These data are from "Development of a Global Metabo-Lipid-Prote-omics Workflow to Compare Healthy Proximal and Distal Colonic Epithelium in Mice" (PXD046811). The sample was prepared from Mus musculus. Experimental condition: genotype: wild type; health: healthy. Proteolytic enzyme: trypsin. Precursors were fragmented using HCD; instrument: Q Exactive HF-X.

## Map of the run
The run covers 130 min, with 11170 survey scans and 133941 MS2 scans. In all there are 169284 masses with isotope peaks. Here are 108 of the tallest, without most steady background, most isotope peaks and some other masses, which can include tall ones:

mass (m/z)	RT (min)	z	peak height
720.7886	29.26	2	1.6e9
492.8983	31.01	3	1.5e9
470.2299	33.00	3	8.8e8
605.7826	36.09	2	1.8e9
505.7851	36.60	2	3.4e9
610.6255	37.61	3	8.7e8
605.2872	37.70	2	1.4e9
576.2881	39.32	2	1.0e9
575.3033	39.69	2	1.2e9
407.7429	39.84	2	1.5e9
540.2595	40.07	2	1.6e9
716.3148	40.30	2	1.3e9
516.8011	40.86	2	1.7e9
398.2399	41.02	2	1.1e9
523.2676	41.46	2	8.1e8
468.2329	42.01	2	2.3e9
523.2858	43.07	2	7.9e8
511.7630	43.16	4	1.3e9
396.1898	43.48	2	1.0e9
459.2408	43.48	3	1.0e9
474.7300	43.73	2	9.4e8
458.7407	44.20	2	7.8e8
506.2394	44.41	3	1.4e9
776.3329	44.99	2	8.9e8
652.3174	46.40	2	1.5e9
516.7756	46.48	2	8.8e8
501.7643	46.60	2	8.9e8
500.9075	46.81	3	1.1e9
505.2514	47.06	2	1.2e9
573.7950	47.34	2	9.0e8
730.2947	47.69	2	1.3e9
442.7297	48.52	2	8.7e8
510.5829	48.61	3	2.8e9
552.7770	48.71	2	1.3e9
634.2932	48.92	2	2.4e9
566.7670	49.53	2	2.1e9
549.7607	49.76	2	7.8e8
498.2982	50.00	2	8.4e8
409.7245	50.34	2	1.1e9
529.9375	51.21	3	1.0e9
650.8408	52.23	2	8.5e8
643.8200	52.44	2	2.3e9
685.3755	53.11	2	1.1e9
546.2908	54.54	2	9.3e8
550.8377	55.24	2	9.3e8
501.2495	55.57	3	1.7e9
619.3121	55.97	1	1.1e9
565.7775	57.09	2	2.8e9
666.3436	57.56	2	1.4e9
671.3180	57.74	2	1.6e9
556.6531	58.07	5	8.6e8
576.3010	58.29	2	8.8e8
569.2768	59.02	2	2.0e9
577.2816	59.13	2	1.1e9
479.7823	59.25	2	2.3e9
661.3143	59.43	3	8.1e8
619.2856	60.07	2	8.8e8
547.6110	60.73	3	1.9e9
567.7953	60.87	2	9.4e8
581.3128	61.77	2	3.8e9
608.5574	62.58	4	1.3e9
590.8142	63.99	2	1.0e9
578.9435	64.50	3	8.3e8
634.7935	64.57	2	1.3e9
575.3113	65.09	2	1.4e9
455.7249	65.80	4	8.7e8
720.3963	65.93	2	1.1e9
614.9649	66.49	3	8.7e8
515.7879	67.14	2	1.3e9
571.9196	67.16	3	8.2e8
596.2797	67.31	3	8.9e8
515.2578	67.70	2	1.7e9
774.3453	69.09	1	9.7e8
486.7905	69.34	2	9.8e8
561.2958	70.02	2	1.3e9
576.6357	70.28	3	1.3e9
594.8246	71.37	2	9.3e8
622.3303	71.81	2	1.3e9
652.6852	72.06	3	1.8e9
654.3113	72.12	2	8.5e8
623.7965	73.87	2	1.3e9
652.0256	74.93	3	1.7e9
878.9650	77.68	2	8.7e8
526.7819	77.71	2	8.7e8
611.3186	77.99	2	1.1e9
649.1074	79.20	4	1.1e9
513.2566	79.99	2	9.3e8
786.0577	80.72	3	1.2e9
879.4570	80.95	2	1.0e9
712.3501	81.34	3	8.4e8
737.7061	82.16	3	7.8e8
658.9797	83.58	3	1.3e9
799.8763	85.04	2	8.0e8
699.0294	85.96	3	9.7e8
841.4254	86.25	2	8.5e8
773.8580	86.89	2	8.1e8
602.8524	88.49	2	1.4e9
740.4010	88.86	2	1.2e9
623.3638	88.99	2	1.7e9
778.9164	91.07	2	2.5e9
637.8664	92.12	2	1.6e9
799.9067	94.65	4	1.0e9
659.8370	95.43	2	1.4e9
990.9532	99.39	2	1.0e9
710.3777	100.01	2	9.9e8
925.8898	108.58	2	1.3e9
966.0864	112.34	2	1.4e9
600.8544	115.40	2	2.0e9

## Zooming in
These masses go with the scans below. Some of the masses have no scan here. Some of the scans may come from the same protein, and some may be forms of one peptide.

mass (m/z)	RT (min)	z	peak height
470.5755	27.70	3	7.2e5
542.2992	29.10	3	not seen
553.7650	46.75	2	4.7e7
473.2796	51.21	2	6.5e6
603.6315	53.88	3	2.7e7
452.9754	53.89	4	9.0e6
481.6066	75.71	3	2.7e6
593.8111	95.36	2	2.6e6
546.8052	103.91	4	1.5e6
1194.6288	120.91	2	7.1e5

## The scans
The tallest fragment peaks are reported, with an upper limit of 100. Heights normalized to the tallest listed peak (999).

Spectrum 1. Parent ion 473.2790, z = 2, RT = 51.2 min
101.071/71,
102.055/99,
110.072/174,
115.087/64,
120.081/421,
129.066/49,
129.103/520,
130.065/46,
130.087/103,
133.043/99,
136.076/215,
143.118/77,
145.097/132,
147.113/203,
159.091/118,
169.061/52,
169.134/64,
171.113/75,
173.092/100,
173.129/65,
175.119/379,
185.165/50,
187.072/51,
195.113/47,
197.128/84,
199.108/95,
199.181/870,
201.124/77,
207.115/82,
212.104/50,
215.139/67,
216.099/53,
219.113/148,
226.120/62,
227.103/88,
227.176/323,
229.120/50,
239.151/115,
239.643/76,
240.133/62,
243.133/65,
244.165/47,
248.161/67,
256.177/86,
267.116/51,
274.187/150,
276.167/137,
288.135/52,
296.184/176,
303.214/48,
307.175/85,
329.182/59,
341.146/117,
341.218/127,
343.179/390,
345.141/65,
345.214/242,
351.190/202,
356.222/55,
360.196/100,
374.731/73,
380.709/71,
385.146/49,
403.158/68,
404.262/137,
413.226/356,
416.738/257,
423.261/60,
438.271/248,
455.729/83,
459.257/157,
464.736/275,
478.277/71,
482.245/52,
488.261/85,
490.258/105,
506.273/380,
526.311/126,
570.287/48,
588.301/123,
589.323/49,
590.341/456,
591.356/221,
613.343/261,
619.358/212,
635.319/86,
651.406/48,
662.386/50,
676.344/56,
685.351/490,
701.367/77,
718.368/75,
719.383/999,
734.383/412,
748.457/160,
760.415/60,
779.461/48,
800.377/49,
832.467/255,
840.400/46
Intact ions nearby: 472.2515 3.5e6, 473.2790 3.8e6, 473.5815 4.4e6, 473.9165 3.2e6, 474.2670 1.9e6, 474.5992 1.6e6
Annotated peaks: 175.119 -> y1+ +R, 303.214 -> y2+ +K, 404.262 -> y3+ +T, 590.341 -> y4+ +W, 719.383 -> y5+ +E, 360.196 -> y5++, 832.467 -> y6+ +L, 416.738 -> y6++, 227.176 -> b2+ +LL, 356.222 -> b3+ +E, 701.367 -> y5-H2O+, 351.190 -> y5-H2O++, 199.181 -> a2+, 102.055 -> E immonium, 159.091 -> W immonium
Plausible peptides:
1. LLEWTKR, confident, 99%
Protein: Leukocyte elastase inhibitor A (Serpinb1a, Q9D154)
Likely also present: VRYSLDPENPTK [z=3] - 147.113 -> y1+, 248.161 -> y2+, 256.177 -> b2+, 345.214 -> y3+, 459.257 -> y4+, 506.273 -> b4+, 588.301 -> y5+, 619.358 -> b5+, 685.351 -> y6+, 734.383 -> b6+, 800.377 -> y7+

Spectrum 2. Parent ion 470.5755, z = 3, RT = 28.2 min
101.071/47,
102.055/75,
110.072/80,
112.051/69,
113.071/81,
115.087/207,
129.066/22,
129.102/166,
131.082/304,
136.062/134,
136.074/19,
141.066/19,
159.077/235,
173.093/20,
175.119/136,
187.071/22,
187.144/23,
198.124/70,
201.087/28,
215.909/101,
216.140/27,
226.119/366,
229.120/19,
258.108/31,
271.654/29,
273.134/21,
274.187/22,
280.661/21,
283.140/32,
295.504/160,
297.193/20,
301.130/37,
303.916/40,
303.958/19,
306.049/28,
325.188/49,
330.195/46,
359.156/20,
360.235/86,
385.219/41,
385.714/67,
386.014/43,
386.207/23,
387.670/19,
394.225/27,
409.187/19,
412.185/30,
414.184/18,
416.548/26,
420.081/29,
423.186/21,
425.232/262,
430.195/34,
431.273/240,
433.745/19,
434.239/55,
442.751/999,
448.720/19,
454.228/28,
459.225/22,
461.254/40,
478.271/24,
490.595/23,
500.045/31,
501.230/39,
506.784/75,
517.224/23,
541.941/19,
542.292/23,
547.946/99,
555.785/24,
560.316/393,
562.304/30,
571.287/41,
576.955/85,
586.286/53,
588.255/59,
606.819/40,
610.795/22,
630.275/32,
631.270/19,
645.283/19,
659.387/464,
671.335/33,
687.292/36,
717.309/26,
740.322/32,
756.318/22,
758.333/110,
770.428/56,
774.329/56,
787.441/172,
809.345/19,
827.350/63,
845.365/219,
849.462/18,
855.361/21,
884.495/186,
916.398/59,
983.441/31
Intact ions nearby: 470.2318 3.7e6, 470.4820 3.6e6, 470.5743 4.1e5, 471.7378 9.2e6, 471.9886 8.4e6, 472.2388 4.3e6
Annotated peaks: -
Plausible peptides: none found

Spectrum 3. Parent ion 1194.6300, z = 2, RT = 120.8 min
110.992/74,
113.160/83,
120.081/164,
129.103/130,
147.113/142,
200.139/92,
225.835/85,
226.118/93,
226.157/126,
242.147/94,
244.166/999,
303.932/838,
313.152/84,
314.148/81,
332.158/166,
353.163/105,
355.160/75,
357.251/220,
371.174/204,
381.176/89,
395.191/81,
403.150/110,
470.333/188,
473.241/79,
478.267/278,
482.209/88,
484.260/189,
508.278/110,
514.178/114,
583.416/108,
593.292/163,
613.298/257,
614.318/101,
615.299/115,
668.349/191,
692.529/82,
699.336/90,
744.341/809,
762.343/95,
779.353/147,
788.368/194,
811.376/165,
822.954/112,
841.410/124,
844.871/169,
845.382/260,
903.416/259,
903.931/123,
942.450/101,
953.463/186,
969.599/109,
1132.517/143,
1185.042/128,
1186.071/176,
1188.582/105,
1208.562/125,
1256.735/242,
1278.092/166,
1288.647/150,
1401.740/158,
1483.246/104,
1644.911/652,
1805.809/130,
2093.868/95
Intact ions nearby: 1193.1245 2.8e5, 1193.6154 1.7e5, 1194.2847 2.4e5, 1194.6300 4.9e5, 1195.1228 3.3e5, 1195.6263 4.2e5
Annotated peaks: 147.113 -> y1+ +K, 244.166 -> y2+ +P, 357.251 -> y3+ +L, 470.333 -> y4+ +L, 583.416 -> y5+ +I, 1256.735 -> y12+, 1644.911 -> y15+ +PYQ, 822.954 -> y15++, 371.174 -> b3+ +C[Pyro-carbamidomethyl]KV, 484.260 -> b4+ +L, 613.298 -> b5+ +E, 744.341 -> b6+ +M, 841.410 -> b7+ +P, 1132.517 -> b9+ +YQ, 788.368 -> b14++, 1805.809 -> b16+ +MV, 903.416 -> b16++, 129.103 -> y1-H2O+, 226.157 -> y2-H2O+, 353.163 -> b3-H2O+, 779.353 -> b14-H2O++, 844.871 -> b15-H2O++, 845.382 -> b15-NH3++, 473.241 -> int(VLEM)
Plausible peptides:
1. C[Pyro-carbamidomethyl]KVLEMPYQGGELSMVILLPK, leaning, 70%
2. something unlisted, doubtful, 30%
Protein: Leukocyte elastase inhibitor A (Serpinb1a, Q9D154), if the peptide is right

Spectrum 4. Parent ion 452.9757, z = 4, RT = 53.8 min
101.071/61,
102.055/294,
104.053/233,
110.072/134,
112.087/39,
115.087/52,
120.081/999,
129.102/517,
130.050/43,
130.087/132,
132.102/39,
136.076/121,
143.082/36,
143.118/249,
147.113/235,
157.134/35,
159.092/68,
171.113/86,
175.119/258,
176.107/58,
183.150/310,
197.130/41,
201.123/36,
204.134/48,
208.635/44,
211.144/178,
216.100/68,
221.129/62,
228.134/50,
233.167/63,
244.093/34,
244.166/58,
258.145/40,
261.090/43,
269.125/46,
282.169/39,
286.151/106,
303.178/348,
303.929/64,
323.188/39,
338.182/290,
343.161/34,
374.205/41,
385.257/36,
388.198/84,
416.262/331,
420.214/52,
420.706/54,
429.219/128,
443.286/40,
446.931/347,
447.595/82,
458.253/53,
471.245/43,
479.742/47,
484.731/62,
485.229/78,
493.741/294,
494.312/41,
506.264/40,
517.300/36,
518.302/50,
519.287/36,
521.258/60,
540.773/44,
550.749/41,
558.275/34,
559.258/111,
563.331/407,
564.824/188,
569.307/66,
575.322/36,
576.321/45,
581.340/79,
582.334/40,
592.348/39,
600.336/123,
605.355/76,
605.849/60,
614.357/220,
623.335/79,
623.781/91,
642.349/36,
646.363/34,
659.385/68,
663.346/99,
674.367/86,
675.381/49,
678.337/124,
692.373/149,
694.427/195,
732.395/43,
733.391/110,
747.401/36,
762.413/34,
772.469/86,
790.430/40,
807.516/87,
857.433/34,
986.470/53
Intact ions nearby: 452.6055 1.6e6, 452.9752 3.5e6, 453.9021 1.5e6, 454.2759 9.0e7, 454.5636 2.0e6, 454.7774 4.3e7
Annotated peaks: 175.119 -> y1+ +R, 303.178 -> y2+ +Q, 416.262 -> y3+ +I, 208.635 -> y3++, 563.331 -> y4+ +F, 282.169 -> y4++, 692.373 -> y5+ +E, 857.433 -> b7+, 429.219 -> b7++, 986.470 -> b8+ +E, 493.741 -> b8++, 559.258 -> b9++ +M, 623.781 -> b10++ +E, 286.151 -> y2-NH3+, 674.367 -> y5-H2O+, 420.214 -> b7-H2O++, 420.706 -> b7-NH3++, 484.731 -> b8-H2O++, 485.229 -> b8-NH3++, 550.749 -> b9-NH3++, 216.100 -> int(SQ), 261.090 -> int(EM), 101.071 -> Q immonium, 102.055 -> E immonium, 104.053 -> M immonium, 112.087 -> R-NH3 immonium, 120.081 -> F immonium
Plausible peptides:
1. RKPMSQEEMEFIQR, confident, 99%
Protein: Alpha-ketoglutarate dehydrogenase component 4 (Kgd4, Q9CQX8)

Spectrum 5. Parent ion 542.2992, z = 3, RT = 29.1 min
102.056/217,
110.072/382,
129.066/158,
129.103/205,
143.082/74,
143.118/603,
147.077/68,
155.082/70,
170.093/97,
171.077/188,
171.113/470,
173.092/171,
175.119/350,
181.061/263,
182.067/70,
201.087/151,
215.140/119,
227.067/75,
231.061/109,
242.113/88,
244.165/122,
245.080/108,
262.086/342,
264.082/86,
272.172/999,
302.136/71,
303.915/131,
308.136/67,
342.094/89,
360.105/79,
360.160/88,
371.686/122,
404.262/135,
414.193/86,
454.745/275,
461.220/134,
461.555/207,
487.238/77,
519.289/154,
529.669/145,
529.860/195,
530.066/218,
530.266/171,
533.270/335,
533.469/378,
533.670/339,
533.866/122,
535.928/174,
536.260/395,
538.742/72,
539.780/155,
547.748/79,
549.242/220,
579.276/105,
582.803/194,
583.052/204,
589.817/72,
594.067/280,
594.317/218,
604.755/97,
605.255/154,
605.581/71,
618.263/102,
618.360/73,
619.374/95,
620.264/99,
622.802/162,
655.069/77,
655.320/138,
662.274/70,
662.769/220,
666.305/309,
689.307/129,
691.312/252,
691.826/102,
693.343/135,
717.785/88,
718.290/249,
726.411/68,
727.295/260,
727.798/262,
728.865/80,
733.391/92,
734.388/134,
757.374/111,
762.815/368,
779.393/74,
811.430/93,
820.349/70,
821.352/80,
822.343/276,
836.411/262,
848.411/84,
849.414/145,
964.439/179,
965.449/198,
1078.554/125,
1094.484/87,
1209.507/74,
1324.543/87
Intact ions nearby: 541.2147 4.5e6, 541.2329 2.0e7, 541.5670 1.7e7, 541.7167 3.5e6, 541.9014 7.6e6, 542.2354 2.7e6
Annotated peaks: -
Plausible peptides: no confident match

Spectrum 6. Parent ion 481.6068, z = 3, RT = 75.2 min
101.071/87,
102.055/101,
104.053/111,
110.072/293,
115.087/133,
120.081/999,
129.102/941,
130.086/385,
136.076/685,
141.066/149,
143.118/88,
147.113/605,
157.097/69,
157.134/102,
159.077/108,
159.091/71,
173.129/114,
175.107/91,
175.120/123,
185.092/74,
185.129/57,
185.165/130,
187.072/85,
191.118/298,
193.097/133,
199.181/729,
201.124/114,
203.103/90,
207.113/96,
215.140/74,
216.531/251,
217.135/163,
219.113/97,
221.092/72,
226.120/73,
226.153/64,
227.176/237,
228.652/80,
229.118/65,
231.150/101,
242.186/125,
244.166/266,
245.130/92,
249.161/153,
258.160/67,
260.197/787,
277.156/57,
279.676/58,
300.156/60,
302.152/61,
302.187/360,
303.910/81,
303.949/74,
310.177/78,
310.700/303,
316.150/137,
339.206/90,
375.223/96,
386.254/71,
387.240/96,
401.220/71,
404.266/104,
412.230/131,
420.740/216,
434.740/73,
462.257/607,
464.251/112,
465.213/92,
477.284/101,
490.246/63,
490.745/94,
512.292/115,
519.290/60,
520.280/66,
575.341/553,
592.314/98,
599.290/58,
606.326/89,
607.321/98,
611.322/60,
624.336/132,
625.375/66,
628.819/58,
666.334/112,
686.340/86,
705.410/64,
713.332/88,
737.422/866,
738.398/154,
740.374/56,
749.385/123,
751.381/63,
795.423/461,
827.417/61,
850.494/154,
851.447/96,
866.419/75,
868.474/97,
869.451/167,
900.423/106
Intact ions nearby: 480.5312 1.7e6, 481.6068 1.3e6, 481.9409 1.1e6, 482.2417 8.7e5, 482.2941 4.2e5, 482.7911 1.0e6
Annotated peaks: 147.113 -> y1+ +K, 260.197 -> y2+ +L, 375.223 -> y3+ +D, 462.257 -> y4+ +S, 575.341 -> y5+ +I, 738.398 -> y6+ +Y, 795.423 -> y7+ +G, 520.280 -> y9++ +PF, 129.102 -> b2++ +KK, 404.266 -> b3+ +F, 705.410 -> b6+ +PFG, 868.474 -> b7+ +Y, 434.740 -> b7++, 592.314 -> b10++ +ISD, 130.086 -> y1-NH3+, 242.186 -> y2-H2O+, 386.254 -> b3-H2O+, 387.240 -> b3-NH3+, 851.447 -> b7-NH3+, 173.129 -> int(IS-CO), 193.097 -> int(GY-CO), 201.124 -> int(IS), 217.135 -> int(FP-CO), 221.092 -> int(GY), 229.118 -> int(DL), 245.130 -> int(FP), 249.161 -> int(YI-CO), 277.156 -> int(YI), 302.152 -> int(PFG), 316.150 -> int(ISD), 465.213 -> int(PFGY), 120.081 -> F immonium, 136.076 -> Y immonium
Plausible peptides:
1. KKFPFGYISDLK, confident, 99%
Protein: Leukocyte elastase inhibitor A (Serpinb1a, Q9D154) (or a close relative)

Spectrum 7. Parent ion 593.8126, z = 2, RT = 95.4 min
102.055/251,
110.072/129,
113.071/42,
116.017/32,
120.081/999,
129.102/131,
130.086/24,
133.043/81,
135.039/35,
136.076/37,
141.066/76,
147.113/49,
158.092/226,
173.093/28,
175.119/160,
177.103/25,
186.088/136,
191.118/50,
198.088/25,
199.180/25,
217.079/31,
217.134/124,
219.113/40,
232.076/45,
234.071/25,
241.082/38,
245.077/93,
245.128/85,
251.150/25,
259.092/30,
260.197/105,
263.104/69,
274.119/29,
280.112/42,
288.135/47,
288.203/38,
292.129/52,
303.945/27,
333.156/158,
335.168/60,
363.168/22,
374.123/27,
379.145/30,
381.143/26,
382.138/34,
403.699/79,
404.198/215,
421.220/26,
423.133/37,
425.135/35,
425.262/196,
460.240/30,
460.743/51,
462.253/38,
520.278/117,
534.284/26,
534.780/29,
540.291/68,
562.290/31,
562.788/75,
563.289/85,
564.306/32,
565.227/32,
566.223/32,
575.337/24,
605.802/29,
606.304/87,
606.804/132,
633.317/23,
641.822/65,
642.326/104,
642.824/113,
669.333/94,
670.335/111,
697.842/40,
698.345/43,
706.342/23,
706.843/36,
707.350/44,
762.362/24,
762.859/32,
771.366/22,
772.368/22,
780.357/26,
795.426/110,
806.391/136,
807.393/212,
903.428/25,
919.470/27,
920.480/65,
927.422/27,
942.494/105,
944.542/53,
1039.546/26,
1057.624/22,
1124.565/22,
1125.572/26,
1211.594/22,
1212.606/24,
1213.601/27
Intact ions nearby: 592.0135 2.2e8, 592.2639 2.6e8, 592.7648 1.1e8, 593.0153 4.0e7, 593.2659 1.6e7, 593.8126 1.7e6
Compared with scan 6, this peptide measures about 256.19 Da lighter. Shared peaks include that scan's y1+, y2+, y4+, y5+, y7+ and y9++.
Annotated peaks: 147.113 -> y1+ +K, 260.197 -> y2+ +L, 462.253 -> y4+ +SD, 575.337 -> y5+ +I, 795.426 -> y7+ +GY, 942.494 -> y8+ +F, 1039.546 -> y9+ +P, 520.278 -> y9++, 245.128 -> b2+ +FP, 927.422 -> b8+, 129.102 -> y1-H2O+, 130.086 -> y1-NH3+, 707.350 -> b6-H2O+, 217.134 -> a2+, 120.081 -> F immonium, 136.076 -> Y immonium
Plausible peptides:
1. FPFGYISDLK, confident, 99%
Protein: Leukocyte elastase inhibitor A (Serpinb1a, Q9D154) (or a close relative)

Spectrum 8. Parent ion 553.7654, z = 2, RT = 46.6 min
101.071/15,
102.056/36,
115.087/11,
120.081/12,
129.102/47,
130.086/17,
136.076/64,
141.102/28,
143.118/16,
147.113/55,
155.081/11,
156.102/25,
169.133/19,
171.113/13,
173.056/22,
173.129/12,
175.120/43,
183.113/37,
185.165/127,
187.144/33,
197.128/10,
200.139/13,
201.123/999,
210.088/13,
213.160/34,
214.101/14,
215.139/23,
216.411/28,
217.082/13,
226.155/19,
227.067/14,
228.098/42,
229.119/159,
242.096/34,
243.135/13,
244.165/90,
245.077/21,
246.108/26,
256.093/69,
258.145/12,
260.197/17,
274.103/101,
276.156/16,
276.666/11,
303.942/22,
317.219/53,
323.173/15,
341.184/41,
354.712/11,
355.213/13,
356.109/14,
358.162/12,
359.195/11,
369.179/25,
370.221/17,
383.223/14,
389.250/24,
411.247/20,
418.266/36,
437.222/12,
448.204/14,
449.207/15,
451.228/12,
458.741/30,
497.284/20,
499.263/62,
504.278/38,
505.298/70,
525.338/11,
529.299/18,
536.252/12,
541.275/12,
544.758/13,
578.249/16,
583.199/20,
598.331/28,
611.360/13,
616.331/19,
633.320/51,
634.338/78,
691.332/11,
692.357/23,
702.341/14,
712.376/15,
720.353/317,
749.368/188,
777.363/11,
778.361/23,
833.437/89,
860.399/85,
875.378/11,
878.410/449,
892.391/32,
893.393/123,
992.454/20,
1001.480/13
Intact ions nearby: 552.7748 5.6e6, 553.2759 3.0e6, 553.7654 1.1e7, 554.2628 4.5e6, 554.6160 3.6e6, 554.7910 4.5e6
Annotated peaks: 147.113 -> y1+ +K, 260.197 -> y2+ +L, 317.219 -> y3+ +G, 418.266 -> y4+ +T, 505.298 -> y5+ +S, 634.338 -> y6+ +E, 749.368 -> y7+ +D, 878.410 -> y8+ +E, 229.119 -> b2+ +DI, 358.162 -> b3+ +E, 129.102 -> y1-H2O+, 130.086 -> y1-NH3+, 616.331 -> y6-H2O+, 860.399 -> y8-H2O+, 201.123 -> a2+, 544.758 -> precursor-H2O++, 143.118 -> int(GL-CO), 171.113 -> int(GL), 215.139 -> int(IE-CO), 217.082 -> int(ES), 227.067 -> int(ED-H2O), 228.098 -> int(STG-H2O), 243.135 -> int(IE), 245.077 -> int(ED), 246.108 -> int(STG), 102.056 -> E immonium
Plausible peptides:
1. DIEDESTGLK, confident, 99%
Protein: Leukocyte elastase inhibitor A (Serpinb1a, Q9D154) (or a close relative)
Likely also present: RAAAEVNQEYGLDPK [z=3] - 244.165 -> y2+, 359.195 -> y3+, 370.221 -> b4+, 499.263 -> b5+, 529.299 -> y5+, 598.331 -> b6+, 712.376 -> b7+

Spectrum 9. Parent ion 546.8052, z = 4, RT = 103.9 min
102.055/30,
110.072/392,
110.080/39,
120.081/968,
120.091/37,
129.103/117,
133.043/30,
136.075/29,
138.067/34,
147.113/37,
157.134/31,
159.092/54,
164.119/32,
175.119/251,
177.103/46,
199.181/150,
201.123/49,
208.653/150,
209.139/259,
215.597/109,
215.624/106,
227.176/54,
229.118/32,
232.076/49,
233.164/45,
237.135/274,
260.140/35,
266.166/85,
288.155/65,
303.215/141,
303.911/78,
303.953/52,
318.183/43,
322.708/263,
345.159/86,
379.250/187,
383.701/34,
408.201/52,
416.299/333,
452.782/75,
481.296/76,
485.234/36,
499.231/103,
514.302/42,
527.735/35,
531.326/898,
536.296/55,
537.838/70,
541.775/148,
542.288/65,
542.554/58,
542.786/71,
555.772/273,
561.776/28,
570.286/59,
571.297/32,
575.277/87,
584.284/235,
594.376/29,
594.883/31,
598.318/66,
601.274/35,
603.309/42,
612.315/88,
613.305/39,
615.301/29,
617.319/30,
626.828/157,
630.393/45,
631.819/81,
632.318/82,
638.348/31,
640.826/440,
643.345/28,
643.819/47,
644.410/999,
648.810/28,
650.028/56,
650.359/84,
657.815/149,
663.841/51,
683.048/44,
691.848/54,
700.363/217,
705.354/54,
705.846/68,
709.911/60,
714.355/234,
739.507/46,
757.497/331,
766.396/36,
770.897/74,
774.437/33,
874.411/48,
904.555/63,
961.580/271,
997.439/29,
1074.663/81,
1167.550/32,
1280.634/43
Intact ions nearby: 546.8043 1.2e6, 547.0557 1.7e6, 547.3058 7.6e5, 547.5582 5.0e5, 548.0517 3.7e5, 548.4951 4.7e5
Annotated peaks: 175.119 -> y1+ +R, 303.215 -> y2+ +K, 416.299 -> y3+ +L, 208.653 -> y3++, 531.326 -> y4+ +D, 266.166 -> y4++, 644.410 -> y5+ +L, 322.708 -> y5++, 757.497 -> y6+ +L, 379.250 -> y6++, 904.555 -> y7+ +F, 452.782 -> y7++, 961.580 -> y8+ +G, 481.296 -> y8++, 1074.663 -> y9+ +L, 537.838 -> y9++, 594.376 -> y10++ +L, 709.911 -> y12++ +C[Carbamidomethyl]A, 774.437 -> y13++ +E, 650.028 -> y17+++, 683.048 -> y18+++ +V, 237.135 -> b2+ +HV, 408.201 -> b4+ +GN, 536.296 -> b5+ +K, 383.701 -> b7++ +TE, 499.231 -> b9++ +C[Carbamidomethyl]A, 555.772 -> b10++ +L, 612.315 -> b11++ +L, 1280.634 -> b12+ +G, 640.826 -> b12++, 714.355 -> b13++ +F, 770.897 -> b14++ +L, 514.302 -> y4-NH3+, 260.140 -> b5-NH3++, 603.309 -> b11-H2O++, 631.819 -> b12-H2O++, 632.318 -> b12-NH3++, 705.354 -> b13-H2O++, 705.846 -> b13-NH3++, 209.139 -> a2+, 542.554 -> precursor-NH3++++, 199.181 -> int(LL-CO), 201.123 -> int(LD-CO), 227.176 -> int(LL), 229.118 -> int(LD), 232.076 -> int(C[Carbamidomethyl]A), 318.183 -> int(LGF), 345.159 -> int(C[Carbamidomethyl]AL), 102.055 -> E immonium, 110.072 -> H immonium, 120.081 -> F immonium, 133.043 -> C(cam) immonium, 650.359 -> y17+++ isotope
Plausible peptides:
1. HVGNKTEC[Carbamidomethyl]ALLGFLLDLKR, confident, 99%
Protein: Plasma membrane calcium-transporting ATPase 1 (Atp2b1, G5E829)

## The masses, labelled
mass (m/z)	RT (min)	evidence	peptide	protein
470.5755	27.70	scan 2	unlabelled	-
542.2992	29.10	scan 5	unlabelled	-
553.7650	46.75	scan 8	DIEDESTGLK	Serpinb1a (or a close relative)
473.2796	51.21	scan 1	LLEWTKR	Serpinb1a
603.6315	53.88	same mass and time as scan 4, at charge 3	RKPMSQEEMEFIQR	Kgd4
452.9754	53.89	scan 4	RKPMSQEEMEFIQR	Kgd4
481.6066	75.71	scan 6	KKFPFGYISDLK	Serpinb1a (or a close relative)
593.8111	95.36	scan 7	FPFGYISDLK	Serpinb1a (or a close relative)
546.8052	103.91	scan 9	HVGNKTEC[Carbamidomethyl]ALLGFLLDLKR	Atp2b1
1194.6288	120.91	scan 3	C[Pyro-carbamidomethyl]KVLEMPYQGGELSMVILLPK (uncertain)	Serpinb1a, if the peptide is right

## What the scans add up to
- Scans 1, 6, 7 and 8: 4 peptides of Leukocyte elastase inhibitor A (Serpinb1a, Q9D154). These scans cover residues 202-213, 235-244 and 255-261 of its 379 residues. 3 of the peptides could also come from a close relative. Scan 3 may belong here too.